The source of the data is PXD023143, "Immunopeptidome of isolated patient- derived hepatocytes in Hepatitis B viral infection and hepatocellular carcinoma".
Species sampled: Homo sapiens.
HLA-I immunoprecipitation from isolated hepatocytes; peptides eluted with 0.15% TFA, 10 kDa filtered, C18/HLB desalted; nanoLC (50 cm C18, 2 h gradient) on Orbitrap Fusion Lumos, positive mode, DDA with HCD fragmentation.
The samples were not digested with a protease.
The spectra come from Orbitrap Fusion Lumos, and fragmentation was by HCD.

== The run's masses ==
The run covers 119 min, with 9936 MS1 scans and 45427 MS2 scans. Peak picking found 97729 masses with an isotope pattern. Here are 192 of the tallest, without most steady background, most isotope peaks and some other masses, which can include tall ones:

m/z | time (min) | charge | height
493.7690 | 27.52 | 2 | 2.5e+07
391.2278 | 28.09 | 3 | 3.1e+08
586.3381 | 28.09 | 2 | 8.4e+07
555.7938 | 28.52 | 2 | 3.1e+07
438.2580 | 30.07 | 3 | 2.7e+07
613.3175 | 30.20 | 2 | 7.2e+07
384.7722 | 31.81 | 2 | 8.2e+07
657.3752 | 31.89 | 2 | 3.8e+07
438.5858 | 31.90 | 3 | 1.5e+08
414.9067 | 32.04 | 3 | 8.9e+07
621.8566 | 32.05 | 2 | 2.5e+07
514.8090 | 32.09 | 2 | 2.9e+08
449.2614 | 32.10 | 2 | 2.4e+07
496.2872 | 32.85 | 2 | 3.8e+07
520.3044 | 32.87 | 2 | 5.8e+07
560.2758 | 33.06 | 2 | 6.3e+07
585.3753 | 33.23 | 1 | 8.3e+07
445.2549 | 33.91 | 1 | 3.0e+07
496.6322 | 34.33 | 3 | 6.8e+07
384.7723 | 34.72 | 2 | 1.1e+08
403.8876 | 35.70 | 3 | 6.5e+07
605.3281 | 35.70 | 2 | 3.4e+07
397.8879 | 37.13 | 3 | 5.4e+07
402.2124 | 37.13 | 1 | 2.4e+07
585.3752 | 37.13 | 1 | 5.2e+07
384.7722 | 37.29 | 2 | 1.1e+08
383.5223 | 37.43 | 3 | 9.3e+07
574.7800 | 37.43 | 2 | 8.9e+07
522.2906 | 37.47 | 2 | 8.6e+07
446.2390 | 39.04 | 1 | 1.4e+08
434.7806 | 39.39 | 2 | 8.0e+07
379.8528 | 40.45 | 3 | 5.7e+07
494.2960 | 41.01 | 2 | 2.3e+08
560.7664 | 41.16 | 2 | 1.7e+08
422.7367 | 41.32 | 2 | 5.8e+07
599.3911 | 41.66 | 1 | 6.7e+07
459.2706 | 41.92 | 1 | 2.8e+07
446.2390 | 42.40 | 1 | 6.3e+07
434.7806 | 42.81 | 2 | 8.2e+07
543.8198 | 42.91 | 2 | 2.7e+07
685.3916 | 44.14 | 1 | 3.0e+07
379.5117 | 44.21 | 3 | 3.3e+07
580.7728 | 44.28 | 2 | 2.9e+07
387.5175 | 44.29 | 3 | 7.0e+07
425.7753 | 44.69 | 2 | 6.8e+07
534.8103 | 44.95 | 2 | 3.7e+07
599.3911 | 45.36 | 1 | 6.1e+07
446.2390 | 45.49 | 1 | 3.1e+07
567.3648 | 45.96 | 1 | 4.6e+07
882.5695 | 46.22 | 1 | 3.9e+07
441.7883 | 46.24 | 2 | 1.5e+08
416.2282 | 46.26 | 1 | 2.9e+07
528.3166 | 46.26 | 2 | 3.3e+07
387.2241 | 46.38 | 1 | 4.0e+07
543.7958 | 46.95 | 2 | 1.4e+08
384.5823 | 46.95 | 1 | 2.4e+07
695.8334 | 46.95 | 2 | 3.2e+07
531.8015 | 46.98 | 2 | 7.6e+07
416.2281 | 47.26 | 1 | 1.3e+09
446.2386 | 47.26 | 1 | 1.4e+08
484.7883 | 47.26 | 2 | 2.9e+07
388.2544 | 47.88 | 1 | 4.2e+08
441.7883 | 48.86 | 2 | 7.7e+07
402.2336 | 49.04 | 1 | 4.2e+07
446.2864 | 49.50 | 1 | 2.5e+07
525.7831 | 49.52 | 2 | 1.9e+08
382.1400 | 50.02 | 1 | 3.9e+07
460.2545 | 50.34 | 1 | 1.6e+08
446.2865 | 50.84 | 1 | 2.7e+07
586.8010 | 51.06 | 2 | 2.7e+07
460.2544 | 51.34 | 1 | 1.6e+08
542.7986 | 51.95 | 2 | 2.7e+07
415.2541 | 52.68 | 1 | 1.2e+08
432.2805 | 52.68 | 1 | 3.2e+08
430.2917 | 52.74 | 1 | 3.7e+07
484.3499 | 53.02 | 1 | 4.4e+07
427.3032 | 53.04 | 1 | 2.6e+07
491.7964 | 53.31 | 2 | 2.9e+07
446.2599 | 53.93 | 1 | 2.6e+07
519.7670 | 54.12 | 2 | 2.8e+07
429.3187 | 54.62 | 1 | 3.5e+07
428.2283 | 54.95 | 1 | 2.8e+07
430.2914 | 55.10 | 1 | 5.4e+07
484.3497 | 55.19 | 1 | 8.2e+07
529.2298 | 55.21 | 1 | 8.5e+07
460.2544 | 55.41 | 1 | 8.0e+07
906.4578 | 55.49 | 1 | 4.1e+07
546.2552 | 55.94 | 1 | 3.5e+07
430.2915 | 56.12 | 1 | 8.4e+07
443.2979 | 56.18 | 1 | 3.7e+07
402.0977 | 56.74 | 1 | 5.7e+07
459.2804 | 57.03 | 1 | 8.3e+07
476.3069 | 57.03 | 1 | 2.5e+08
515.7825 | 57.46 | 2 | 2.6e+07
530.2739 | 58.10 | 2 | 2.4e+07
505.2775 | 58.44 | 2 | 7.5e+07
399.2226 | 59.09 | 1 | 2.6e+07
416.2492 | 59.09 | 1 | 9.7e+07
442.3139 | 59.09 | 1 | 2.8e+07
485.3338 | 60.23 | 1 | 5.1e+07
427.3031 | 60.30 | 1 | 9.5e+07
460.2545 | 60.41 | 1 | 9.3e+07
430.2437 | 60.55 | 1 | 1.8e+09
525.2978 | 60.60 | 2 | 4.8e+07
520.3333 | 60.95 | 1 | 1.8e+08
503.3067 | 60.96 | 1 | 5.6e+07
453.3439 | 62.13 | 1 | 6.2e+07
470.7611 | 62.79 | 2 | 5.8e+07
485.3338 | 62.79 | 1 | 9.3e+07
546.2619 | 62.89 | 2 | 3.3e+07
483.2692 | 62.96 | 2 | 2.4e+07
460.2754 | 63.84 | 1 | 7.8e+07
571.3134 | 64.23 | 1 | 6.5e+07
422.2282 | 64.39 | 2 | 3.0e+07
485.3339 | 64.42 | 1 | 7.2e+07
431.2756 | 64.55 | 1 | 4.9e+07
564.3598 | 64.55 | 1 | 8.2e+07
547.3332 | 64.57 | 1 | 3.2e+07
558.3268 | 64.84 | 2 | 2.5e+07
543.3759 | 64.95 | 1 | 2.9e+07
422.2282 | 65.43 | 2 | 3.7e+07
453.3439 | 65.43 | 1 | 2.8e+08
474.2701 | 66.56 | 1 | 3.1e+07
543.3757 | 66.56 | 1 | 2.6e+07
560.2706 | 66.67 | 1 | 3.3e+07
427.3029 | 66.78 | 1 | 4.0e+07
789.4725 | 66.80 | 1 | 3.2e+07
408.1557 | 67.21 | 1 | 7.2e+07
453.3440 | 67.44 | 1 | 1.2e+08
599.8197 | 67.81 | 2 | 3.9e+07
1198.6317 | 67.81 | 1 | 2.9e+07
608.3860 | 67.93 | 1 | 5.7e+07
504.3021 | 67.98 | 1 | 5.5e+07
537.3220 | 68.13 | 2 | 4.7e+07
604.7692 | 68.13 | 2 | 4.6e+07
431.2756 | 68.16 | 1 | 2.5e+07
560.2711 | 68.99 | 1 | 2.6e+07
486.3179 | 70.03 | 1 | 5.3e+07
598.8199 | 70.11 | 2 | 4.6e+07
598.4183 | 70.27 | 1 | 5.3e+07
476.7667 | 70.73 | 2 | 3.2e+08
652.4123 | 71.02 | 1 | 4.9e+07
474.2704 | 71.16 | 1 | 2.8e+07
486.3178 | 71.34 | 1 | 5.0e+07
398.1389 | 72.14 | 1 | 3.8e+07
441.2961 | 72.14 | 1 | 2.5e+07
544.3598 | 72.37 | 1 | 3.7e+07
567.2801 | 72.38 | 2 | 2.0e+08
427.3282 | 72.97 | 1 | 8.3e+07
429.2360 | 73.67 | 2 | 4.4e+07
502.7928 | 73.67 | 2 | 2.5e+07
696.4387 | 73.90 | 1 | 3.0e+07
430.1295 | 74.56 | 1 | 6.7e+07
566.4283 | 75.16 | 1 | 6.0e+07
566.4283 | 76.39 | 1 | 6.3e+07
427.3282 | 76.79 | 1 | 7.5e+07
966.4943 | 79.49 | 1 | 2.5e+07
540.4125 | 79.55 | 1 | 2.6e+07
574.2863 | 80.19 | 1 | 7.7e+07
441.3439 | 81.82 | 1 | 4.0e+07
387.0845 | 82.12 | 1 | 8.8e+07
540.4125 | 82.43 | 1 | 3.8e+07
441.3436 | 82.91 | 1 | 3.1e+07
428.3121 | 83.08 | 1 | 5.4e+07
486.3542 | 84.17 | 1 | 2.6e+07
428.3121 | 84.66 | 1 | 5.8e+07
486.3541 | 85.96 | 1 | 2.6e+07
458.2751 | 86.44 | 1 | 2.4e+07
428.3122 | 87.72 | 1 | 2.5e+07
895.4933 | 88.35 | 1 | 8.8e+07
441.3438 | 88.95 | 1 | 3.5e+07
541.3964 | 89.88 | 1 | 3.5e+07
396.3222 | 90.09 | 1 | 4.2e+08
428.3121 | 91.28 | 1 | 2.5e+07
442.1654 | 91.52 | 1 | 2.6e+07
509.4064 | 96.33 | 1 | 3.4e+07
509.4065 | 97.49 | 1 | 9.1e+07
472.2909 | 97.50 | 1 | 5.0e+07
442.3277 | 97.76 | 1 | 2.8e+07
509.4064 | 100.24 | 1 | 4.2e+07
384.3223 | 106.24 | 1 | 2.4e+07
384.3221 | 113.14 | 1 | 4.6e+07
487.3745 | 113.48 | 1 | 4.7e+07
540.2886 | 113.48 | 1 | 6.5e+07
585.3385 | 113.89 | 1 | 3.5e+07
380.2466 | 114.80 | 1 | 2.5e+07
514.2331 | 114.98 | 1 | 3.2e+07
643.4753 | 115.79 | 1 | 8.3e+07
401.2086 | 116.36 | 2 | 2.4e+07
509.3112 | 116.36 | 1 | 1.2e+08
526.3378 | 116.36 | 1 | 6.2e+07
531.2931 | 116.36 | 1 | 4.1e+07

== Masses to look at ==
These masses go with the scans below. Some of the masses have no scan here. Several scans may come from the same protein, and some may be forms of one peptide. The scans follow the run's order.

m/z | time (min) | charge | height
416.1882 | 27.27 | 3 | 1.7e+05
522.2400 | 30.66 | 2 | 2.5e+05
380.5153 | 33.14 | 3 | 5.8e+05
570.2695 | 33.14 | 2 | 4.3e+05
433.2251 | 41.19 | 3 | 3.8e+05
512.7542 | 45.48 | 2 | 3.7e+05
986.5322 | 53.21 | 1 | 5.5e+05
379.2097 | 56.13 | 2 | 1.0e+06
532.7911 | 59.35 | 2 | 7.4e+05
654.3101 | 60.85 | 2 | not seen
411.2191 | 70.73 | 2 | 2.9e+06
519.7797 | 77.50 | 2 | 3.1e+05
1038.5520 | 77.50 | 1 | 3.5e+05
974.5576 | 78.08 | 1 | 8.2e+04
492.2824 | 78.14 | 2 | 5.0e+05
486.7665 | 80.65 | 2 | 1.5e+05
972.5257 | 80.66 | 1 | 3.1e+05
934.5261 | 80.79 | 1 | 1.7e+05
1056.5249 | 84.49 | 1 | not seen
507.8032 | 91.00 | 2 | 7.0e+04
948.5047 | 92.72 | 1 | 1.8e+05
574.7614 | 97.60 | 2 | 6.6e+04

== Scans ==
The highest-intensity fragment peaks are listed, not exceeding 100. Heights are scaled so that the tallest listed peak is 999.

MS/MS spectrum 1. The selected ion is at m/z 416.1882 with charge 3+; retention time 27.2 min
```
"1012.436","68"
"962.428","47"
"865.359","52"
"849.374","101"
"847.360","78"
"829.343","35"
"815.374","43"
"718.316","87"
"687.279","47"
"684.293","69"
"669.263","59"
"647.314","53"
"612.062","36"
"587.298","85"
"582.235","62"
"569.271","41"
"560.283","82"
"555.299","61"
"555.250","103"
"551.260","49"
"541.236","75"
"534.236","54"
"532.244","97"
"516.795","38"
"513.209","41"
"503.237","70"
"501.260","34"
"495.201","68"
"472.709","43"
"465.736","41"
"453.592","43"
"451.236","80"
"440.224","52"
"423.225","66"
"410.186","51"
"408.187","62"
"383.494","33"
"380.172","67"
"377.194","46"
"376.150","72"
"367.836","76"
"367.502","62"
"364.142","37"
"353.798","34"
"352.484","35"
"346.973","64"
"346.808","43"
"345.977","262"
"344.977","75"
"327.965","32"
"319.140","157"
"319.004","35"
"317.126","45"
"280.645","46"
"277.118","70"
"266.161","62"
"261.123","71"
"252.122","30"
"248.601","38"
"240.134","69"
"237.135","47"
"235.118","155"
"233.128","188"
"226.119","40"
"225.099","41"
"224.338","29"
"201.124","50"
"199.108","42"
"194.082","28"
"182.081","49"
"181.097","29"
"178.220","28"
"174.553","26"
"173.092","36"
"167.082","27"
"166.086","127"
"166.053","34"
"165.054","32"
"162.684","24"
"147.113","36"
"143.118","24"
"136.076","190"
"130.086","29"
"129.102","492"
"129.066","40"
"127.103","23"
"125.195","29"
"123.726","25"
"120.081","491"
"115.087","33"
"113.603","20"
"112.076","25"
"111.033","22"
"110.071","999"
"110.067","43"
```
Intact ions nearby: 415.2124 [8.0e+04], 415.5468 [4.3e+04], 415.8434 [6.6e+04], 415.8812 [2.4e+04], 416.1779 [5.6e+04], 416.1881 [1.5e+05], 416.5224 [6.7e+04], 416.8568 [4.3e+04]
Peak labels: 110.071 (Imm-H), 120.081 (Imm-F), 136.076 (Imm-Y), 166.086 (y1), 225.099 (SH internal), 233.128 (PY-CO internal), 235.118 (b2), 261.123 (PY internal), 266.161 (HK internal), 277.118 (y2-H2O), 280.645 (y4^2+), 376.150 (PYD internal), 380.172 (b3-H2O), 410.186 (parent-H2O^3+), 423.225 (y3), 440.224 (SSHK internal), 495.201 (b4-H2O), 513.209 (b4), 541.236 (b9^2+), 555.250 (y9^2+), 560.283 (y4), 582.235 (b5-H2O), 647.314 (y5), 669.263 (b6-H2O), 687.279 (b6), 849.374 (y7), 1012.436 (y8)
ID: HPYDSSHKEF (prob. 99%)

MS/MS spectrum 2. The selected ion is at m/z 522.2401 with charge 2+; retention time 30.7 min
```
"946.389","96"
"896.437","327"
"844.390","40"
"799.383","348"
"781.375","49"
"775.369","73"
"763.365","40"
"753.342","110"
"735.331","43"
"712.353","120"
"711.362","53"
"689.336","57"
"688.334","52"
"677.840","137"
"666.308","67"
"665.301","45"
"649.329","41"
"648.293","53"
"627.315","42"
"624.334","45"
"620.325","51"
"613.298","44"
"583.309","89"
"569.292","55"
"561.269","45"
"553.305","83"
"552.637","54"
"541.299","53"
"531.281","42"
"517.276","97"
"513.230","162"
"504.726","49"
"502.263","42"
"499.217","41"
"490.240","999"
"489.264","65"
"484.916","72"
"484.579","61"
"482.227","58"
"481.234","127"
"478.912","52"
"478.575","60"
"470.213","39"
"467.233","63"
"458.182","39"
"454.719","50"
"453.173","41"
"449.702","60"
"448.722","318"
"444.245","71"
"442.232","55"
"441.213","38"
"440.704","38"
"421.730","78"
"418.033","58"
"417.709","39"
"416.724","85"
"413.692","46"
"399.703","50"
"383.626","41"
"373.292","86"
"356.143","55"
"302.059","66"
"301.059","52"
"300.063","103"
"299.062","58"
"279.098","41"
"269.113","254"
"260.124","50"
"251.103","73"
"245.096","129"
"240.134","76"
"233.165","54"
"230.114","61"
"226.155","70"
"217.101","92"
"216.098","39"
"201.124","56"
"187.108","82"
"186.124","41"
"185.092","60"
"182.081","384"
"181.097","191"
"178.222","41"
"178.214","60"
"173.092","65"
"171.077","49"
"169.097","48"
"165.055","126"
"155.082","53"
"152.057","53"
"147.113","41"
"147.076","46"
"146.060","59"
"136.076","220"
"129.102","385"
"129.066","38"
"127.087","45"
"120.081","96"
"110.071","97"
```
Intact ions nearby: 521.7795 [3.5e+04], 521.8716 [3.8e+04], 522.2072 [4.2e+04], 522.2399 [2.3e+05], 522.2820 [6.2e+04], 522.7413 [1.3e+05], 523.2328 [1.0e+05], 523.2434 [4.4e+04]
Peak labels: 136.076 (Imm-Y), 181.097 (b2-CH4SO), 182.081 (y1), 217.101 (a2), 245.096 (b2), 251.103 (y2-H2O), 269.113 (y2), 356.143 (y3), 442.232 (PSEK internal), 444.245 (SEKV internal), 448.722 (y8^2+), 490.240 (parent-CH4SO^2+), 513.230 (parent-H2O^2+), 541.299 (PSEKV internal), 583.309 (y5), 624.334 (b6-CH4SO), 688.334 (b6), 712.353 (y6), 775.369 (b7), 781.375 (y7-H2O), 799.383 (y7), 844.390 (b8-H2O), 896.437 (y8)
ID: M(ox)PSEKVSSY (prob. 99%)

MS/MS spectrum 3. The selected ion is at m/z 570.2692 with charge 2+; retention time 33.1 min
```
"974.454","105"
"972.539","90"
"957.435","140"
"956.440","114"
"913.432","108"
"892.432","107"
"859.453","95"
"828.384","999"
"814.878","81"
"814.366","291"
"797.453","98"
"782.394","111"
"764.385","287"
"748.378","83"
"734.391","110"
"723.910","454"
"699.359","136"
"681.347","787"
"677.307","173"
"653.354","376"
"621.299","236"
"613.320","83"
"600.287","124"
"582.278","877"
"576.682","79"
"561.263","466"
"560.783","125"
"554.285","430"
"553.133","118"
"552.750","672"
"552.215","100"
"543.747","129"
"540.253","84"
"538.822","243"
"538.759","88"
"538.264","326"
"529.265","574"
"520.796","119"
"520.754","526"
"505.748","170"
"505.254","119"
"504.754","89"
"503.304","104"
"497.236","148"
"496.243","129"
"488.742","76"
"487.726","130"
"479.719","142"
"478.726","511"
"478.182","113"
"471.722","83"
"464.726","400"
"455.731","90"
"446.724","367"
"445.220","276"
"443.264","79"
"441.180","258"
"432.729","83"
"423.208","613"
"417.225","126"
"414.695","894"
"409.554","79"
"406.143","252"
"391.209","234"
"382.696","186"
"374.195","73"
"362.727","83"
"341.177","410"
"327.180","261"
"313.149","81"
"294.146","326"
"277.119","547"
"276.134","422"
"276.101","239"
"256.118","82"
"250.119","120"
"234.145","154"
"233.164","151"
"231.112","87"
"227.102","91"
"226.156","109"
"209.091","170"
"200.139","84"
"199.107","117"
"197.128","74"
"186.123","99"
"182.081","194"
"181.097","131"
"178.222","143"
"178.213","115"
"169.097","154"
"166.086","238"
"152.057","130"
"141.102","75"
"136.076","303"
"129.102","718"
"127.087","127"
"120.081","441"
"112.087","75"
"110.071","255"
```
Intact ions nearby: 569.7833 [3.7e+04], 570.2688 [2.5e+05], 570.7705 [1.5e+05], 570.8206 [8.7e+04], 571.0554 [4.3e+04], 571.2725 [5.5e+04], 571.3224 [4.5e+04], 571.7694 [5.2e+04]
Peak labels: 110.071 (Imm-H), 120.081 (Imm-F), 166.086 (y1), 197.128 (PV internal), 199.107 (a2), 209.091 (b2-H2O), 227.102 (b2), 276.101 (M(ox)Q internal), 276.134 (y2-H2O), 277.119 (y2-NH3), 294.146 (y2), 341.177 (b6-H2O^2+), 374.195 (VHH internal), 414.695 (b7-H2O^2+), 441.180 (y3), 445.220 (b4-H2O), 478.726 (b8-H2O^2+), 487.726 (b8^2+), 497.236 (y8-NH3^2+), 505.748 (y8^2+), 540.253 (y4), 561.263 (parent-H2O^2+), 582.278 (b5-H2O), 600.287 (b5), 677.307 (y5), 681.347 (b6-H2O), 699.359 (b6), 782.394 (b7-CH4SO), 814.366 (y6), 828.384 (b7-H2O), 913.432 (y7), 956.440 (b8-H2O), 957.435 (b8-NH3), 974.454 (b8)
ID: EPVHHVM(ox)QF (prob. 99%)

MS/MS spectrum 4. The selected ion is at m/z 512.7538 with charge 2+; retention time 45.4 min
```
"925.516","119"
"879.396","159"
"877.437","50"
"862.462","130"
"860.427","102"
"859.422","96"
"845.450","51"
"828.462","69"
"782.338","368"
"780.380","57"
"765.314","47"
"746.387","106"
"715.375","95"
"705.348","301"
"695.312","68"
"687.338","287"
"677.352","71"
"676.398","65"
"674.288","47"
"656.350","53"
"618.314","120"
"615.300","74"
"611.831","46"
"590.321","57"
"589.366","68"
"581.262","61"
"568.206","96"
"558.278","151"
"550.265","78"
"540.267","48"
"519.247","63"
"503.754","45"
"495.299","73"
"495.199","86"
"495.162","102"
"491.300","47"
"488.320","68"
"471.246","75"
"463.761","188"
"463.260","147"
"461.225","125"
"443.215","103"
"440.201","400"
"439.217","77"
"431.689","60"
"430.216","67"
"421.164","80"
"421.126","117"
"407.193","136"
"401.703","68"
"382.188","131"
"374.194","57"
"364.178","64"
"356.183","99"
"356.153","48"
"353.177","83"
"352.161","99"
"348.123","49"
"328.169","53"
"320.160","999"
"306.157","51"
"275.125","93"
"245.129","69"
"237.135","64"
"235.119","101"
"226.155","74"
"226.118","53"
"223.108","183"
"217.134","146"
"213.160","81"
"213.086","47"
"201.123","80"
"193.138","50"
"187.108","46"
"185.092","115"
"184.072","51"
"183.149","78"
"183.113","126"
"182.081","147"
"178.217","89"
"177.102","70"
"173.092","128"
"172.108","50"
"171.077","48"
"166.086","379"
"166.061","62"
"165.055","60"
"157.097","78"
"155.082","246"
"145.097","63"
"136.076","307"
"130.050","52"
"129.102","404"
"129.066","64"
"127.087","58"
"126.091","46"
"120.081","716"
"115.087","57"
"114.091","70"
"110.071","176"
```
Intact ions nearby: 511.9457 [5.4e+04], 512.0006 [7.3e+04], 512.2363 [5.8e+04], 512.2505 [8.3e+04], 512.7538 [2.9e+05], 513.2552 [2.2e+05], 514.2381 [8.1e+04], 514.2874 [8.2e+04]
Peak labels: 110.071 (Imm-H), 120.081 (Imm-F), 166.086 (y1), 217.134 (a2), 223.108 (y2), 245.129 (b2), 320.160 (y3), 353.177 (b6^2+), 364.178 (b3-H2O), 374.194 (HHV internal), 382.188 (b3), 401.703 (b7^2+), 407.193 (y4), 430.216 (b8^2+), 439.217 (y8^2+), 461.225 (HHVS internal), 471.246 (PHHV internal), 503.754 (parent-H2O^2+), 519.247 (b4), 558.278 (PHHVS internal), 590.321 (a5), 618.314 (b5), 677.352 (a6), 687.338 (b6-H2O), 705.348 (b6), 780.380 (y7), 859.422 (b8), 860.427 (b8 isotope), 877.437 (y8)
ID: FPHHVSPGF (prob. 99%)

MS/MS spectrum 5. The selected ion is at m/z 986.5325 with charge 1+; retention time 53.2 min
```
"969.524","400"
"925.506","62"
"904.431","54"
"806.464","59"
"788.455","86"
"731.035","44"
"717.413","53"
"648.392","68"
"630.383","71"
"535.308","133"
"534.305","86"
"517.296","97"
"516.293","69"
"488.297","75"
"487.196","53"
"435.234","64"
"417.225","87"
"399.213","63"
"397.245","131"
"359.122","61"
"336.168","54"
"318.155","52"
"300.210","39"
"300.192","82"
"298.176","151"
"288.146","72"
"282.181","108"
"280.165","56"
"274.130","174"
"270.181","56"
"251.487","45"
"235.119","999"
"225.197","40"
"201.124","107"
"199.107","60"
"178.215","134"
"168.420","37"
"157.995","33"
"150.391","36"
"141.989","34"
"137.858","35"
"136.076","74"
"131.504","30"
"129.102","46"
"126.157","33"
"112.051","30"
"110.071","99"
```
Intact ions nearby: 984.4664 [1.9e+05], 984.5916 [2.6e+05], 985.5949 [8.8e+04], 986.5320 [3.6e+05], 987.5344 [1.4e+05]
Peak labels: 110.071 (Imm-H), 136.076 (Imm-Y), 235.119 (b2), 280.165 (PTV-H2O internal), 282.181 (TVV-H2O internal), 298.176 (PTV internal), 300.192 (TVV internal), 336.168 (b3), 397.245 (PTVV internal), 417.225 (b4-H2O), 435.234 (b4), 516.293 (b5-H2O), 534.305 (b5)
ID: HPTVVISAY (prob. 98%)

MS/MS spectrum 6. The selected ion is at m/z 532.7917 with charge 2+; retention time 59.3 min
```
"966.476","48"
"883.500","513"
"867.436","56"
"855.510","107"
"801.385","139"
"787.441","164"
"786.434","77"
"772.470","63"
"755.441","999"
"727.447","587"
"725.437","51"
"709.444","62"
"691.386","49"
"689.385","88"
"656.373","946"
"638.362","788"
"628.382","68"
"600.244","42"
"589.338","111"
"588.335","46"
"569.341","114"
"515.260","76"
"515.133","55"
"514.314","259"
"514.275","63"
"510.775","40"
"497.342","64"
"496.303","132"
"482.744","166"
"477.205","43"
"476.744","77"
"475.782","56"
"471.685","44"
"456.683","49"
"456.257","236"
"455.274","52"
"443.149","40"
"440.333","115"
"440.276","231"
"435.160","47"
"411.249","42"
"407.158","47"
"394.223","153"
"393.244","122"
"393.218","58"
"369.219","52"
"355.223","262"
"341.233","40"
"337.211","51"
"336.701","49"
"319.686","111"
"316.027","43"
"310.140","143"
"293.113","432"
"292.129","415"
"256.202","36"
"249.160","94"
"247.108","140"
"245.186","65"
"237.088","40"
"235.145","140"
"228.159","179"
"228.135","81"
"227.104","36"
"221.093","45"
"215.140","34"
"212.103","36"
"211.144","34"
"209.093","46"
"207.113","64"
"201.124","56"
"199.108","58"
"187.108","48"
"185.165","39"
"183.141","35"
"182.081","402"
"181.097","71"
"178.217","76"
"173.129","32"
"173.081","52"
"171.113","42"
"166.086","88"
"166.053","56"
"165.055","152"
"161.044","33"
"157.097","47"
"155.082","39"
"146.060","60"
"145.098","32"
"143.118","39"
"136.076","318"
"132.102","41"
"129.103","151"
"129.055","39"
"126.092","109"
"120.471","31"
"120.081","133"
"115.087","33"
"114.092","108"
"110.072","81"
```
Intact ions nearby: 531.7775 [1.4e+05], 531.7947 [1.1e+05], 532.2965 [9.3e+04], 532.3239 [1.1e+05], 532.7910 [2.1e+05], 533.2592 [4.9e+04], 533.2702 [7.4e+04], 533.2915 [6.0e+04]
Peak labels: 136.076 (Imm-Y), 173.129 (LS-CO internal), 182.081 (y1), 187.108 (SV internal), 201.124 (LS internal), 228.135 (VQ internal), 292.129 (y2-H2O), 293.113 (y2-NH3), 310.140 (y2), 319.686 (b6-H2O^2+), 341.233 (b3), 369.219 (b7-H2O^2+), 456.257 (b4), 569.341 (b5), 628.382 (a6), 638.362 (b6-H2O), 656.373 (b6), 727.447 (a7), 755.441 (b7), 855.510 (a8), 883.500 (b8)
ID: RALDLSVQY (prob. 99%)

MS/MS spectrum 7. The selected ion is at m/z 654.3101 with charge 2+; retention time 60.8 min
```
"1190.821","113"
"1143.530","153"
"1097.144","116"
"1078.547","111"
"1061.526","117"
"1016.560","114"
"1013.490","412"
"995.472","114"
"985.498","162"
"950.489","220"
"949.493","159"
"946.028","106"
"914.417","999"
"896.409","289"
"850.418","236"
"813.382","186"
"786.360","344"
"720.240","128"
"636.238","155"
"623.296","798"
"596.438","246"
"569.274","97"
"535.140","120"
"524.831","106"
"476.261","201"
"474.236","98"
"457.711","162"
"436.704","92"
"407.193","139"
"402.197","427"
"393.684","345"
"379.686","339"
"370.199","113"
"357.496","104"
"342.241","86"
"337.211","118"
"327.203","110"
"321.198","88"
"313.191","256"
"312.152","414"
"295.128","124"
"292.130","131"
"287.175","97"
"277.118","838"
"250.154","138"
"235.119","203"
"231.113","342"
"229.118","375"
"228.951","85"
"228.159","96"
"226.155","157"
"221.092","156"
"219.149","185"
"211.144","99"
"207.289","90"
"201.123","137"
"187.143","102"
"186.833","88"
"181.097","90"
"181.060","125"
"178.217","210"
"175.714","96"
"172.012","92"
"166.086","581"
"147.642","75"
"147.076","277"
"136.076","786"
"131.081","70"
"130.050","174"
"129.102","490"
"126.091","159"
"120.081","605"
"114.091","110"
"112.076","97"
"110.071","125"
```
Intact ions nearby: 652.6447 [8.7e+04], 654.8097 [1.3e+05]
Peak labels: 110.071 (Imm-H), 120.081 (Imm-F), 136.076 (Imm-Y), 166.086 (y1), 201.123 (VE-CO internal), 211.144 (PI internal), 229.118 (VE internal), 235.119 (b2), 277.118 (y2-H2O), 292.130 (YQ internal), 295.128 (y2), 312.152 (b5^2+), 393.684 (b6^2+), 457.711 (b7^2+), 476.261 (b4), 623.296 (b5), 786.360 (b6), 850.418 (b7-CH4SO), 896.409 (b7-H2O), 914.417 (b7), 949.493 (b8-CH4SO), 985.498 (a8), 995.472 (b8-H2O), 1013.490 (b8)
ID: HPIQM(ox)YQVEF (prob. 99%)

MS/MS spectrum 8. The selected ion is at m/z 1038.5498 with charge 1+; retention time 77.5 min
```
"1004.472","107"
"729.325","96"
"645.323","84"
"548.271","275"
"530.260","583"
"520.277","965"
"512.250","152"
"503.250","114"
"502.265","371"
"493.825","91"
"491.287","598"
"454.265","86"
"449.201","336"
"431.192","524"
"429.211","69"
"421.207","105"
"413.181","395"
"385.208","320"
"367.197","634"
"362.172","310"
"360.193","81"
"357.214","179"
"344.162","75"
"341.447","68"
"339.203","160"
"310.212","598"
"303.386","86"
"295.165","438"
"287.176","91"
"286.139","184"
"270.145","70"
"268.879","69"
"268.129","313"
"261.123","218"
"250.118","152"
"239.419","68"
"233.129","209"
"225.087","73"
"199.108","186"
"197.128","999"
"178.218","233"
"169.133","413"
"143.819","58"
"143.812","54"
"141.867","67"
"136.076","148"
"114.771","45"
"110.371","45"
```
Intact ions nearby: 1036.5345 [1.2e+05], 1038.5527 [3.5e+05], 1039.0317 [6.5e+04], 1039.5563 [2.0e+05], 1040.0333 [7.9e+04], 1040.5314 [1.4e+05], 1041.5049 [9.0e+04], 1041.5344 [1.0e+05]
Peak labels: 136.076 (Imm-Y), 233.129 (a2), 261.123 (b2), 268.129 (PTS-H2O internal), 286.139 (PTS internal), 295.165 (y2), 310.212 (PVL internal), 362.172 (b3), 385.208 (PTSV internal), 421.207 (a4), 431.192 (b4-H2O), 449.201 (b4), 491.287 (y4), 520.277 (a5), 530.260 (b5-H2O), 548.271 (b5), 645.323 (b6)
ID: YPTSVPVLY (prob. 99%)

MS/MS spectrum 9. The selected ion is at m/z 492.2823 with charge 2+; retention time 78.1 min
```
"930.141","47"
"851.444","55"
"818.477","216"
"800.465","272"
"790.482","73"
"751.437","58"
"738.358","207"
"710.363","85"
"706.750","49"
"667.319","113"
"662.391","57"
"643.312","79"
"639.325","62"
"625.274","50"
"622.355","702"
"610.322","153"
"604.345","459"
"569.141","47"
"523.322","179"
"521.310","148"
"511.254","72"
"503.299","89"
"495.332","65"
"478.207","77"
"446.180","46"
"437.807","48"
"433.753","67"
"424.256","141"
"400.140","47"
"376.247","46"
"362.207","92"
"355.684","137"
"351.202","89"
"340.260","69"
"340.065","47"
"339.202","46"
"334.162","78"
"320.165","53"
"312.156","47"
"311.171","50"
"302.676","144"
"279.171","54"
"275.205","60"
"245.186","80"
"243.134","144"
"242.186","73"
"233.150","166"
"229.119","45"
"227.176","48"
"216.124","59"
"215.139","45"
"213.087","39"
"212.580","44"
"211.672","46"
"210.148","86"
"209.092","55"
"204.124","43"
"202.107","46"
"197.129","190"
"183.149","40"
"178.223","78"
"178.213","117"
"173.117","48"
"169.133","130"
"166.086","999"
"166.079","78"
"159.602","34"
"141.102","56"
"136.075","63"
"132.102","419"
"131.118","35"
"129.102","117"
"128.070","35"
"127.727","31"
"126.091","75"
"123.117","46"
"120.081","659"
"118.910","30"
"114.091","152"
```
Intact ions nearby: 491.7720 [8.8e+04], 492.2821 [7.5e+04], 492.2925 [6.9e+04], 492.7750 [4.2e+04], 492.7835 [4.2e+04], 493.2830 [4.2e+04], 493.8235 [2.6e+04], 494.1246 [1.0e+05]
Peak labels: 120.081 (Imm-F), 166.086 (y1), 169.133 (PV-CO internal), 197.129 (PV internal), 209.092 (b2), 242.186 (LK internal), 302.676 (b6-H2O^2+), 351.202 (b7-H2O^2+), 362.207 (y3), 503.299 (b5-H2O), 521.310 (b5), 604.345 (b6-H2O), 622.355 (b6), 662.391 (y6), 790.482 (a8), 800.465 (b8-H2O), 818.477 (b8)
ID: (pyro)-QPLKATPVF (prob. 95%)

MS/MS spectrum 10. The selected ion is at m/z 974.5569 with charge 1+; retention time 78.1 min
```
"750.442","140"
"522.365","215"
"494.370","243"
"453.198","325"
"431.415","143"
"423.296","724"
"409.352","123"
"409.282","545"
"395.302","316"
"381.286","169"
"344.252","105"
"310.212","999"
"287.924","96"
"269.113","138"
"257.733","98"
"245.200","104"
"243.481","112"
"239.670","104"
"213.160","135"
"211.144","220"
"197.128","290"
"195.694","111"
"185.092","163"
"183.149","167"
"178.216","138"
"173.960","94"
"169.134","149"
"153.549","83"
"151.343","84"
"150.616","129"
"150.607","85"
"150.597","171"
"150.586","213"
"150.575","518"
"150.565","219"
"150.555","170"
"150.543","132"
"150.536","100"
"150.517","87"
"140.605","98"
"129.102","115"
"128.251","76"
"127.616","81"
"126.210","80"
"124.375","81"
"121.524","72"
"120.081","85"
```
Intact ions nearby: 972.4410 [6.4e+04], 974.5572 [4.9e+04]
Peak labels: 183.149 (a2), 211.144 (b2), 269.113 (y2), 310.212 (b3), 395.302 (a4), 409.282 (PVLV internal), 423.296 (b4), 453.198 (y4), 494.370 (a5), 522.365 (b5)
ID: LPVLVPSSY (prob. 90%)

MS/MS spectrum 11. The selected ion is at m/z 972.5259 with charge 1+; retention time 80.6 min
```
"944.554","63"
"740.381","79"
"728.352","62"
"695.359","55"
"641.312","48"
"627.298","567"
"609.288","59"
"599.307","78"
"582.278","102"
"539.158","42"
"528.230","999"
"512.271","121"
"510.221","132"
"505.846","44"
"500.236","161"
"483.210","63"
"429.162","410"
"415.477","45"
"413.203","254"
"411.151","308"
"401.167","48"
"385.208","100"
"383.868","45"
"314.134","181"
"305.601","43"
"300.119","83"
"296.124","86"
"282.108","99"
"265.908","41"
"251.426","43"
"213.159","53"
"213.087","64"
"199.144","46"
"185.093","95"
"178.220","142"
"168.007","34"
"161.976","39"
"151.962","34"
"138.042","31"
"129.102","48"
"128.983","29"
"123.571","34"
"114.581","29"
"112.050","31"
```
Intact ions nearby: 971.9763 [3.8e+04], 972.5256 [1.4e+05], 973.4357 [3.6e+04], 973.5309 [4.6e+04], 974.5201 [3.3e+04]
Peak labels: 185.093 (a2), 199.144 (VV internal), 213.087 (b2), 213.159 (VI internal), 296.124 (PSE-H2O internal), 300.119 (b3), 314.134 (PSE internal), 401.167 (a4), 411.151 (b4-H2O), 413.203 (PSEV internal), 429.162 (b4), 500.236 (a5), 510.221 (b5-H2O), 512.271 (PSEVV internal), 528.230 (b5), 599.307 (a6), 609.288 (b6-H2O), 627.298 (b6), 740.381 (b7)
ID: DPSEVVITL (prob. 99%)

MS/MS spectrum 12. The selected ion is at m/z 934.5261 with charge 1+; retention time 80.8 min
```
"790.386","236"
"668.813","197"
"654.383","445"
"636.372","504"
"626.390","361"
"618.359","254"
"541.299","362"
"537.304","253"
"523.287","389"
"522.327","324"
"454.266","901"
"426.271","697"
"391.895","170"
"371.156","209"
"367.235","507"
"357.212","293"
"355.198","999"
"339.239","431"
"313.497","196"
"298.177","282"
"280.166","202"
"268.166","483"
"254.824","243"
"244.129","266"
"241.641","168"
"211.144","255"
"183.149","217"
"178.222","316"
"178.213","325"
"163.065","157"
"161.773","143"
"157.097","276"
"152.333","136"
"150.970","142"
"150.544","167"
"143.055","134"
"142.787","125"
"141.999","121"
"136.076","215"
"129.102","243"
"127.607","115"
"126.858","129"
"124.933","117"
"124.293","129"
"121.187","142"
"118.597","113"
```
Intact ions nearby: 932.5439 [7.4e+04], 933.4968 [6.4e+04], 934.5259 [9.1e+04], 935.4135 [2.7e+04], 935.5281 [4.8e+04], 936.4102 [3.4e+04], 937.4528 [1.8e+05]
Peak labels: 136.076 (Imm-Y), 157.097 (a2), 244.129 (GVS internal), 268.166 (PLG internal), 298.177 (b3), 355.198 (b4), 357.212 (LGVS internal), 367.235 (PLGV internal), 426.271 (a5), 454.266 (b5), 523.287 (b6-H2O), 541.299 (b6), 626.390 (a7), 636.372 (b7-H2O), 654.383 (b7)
ID: SPLGVSLVY (prob. 98%)

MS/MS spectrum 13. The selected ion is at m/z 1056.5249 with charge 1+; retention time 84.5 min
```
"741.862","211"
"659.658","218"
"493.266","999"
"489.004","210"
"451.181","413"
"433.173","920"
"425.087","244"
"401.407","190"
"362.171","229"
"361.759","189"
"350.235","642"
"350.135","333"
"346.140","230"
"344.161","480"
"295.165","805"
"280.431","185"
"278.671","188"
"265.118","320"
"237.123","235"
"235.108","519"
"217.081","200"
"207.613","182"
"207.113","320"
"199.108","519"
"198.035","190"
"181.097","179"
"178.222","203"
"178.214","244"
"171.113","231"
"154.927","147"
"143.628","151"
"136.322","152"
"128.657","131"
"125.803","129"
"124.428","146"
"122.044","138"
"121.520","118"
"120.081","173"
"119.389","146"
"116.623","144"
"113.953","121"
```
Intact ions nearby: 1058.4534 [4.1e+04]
Peak labels: 120.081 (Imm-F), 207.113 (a2), 235.108 (b2), 295.165 (y2), 344.161 (PTY-H2O internal), 350.135 (b3), 362.171 (PTY internal), 433.173 (b4-H2O), 451.181 (b4), 493.266 (y4)
ID: SFDTIPTYL (prob. 99%)

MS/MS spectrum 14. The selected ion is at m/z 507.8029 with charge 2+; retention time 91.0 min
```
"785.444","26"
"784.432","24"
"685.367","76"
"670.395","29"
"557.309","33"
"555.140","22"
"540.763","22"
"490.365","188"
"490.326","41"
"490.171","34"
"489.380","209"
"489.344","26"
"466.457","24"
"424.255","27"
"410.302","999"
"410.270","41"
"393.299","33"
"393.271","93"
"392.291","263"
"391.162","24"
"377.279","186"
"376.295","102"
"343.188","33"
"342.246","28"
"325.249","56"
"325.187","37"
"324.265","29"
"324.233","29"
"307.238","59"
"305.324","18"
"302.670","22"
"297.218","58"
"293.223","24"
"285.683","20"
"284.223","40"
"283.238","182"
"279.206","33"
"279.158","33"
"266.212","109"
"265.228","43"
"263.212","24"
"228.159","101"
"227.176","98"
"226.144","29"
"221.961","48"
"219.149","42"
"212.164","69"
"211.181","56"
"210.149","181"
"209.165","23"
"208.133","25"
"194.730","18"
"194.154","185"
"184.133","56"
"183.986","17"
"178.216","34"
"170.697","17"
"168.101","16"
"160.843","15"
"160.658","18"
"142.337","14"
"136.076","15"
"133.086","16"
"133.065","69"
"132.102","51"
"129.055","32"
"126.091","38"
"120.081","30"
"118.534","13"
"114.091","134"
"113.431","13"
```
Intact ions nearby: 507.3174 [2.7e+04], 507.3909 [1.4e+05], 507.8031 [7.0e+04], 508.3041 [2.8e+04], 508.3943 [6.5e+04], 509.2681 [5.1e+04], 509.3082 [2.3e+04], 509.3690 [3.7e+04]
Peak labels: none
ID: no peptide assigned

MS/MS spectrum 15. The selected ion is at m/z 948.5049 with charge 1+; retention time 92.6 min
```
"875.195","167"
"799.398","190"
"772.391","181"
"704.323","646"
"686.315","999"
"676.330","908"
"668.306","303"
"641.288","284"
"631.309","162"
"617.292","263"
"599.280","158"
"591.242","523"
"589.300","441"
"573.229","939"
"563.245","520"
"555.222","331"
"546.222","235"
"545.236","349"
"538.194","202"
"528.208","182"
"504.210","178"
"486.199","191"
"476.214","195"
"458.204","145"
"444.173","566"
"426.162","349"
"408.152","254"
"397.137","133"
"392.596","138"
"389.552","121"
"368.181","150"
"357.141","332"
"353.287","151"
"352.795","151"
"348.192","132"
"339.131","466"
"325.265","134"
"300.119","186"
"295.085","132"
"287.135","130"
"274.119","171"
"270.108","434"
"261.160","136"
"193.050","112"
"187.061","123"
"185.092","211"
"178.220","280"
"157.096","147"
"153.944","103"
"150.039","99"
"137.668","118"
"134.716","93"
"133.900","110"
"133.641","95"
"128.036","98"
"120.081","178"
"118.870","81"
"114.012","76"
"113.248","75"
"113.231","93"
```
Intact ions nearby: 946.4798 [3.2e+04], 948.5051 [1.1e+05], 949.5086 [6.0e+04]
Peak labels: 120.081 (Imm-F), 157.096 (a2), 185.092 (b2), 270.108 (PDG internal), 300.119 (b3), 339.131 (b4-H2O), 348.192 (SFL internal), 357.141 (b4), 426.162 (b5-H2O), 444.173 (b5), 504.210 (PDGSF internal), 563.245 (a6), 573.229 (b6-H2O), 591.242 (b6), 617.292 (PDGSFL internal), 676.330 (a7), 686.315 (b7-H2O), 704.323 (b7), 799.398 (b8-H2O)
ID: SPDGSFLLI (prob. 99%)

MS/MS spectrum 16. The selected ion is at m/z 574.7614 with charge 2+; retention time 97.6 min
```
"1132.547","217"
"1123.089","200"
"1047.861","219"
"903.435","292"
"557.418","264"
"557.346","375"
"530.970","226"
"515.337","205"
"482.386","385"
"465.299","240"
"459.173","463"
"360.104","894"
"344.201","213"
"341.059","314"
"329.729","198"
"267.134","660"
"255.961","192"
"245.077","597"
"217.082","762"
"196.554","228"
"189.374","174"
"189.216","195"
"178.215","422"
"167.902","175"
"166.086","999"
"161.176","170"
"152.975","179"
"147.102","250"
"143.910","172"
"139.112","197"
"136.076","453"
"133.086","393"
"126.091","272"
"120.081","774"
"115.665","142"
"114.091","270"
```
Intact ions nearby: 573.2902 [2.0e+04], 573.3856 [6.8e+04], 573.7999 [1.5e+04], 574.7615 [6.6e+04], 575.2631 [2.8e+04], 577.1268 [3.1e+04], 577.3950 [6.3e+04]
Peak labels: 120.081 (Imm-F), 136.076 (Imm-Y), 166.086 (y1), 217.082 (a2), 245.077 (b2), 267.134 (y2), 360.104 (b3), 459.173 (b4)
ID: DEDVLFYTF (prob. 99%)

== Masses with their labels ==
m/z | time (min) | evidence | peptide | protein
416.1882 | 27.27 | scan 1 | HPYDSSHKEF | ZNFX1
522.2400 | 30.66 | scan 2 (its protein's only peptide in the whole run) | M(ox)PSEKVSSY | ZFP82 (rests on one peptide)
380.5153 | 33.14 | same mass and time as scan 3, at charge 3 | EPVHHVM(ox)QF | PLXND1
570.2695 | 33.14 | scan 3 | EPVHHVM(ox)QF | PLXND1
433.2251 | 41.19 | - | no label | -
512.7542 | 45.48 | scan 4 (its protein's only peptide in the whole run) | FPHHVSPGF | CPEB4 (rests on one peptide)
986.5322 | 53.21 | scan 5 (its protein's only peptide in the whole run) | HPTVVISAY | CCT3 (rests on one peptide)
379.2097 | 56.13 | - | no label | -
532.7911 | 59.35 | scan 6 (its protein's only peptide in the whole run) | RALDLSVQY | SIGLEC16 (or a close relative) (rests on one peptide)
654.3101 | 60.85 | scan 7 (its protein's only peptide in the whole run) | HPIQM(ox)YQVEF | KDM4A (rests on one peptide)
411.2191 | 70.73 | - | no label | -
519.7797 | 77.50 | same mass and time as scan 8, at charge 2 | YPTSVPVLY | BHLHE40
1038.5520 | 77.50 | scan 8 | YPTSVPVLY | BHLHE40
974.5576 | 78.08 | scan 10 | LPVLVPSSY | CIC
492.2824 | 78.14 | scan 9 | (pyro)-QPLKATPVF | PLXND1
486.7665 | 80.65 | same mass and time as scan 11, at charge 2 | DPSEVVITL | ZNFX1
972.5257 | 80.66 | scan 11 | DPSEVVITL | ZNFX1
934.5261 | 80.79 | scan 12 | SPLGVSLVY | CIC
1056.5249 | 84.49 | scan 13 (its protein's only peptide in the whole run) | SFDTIPTYL | ABCG1 (rests on one peptide)
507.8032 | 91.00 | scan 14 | no label | -
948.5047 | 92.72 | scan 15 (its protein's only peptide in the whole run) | SPDGSFLLI | UTP18 (rests on one peptide)
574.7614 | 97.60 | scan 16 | DEDVLFYTF | PREPL

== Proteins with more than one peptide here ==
- Scans 1 and 11: 2 peptides of NFX1-type zinc finger-containing protein 1 (ZNFX1, Q9P2E3). These scans cover residues 156-164 and 1307-1316 of its 1918 residues.
- Scans 3 and 9: 2 peptides of Plexin-D1 (PLXND1, Q9Y4D7). These scans cover residues 458-466 and 517-525 of its 1925 residues.
- Scans 10 and 12: 2 peptides of Protein capicua homolog (CIC, Q96RK0). These scans cover residues 906-914 and 1630-1638 of its 2517 residues.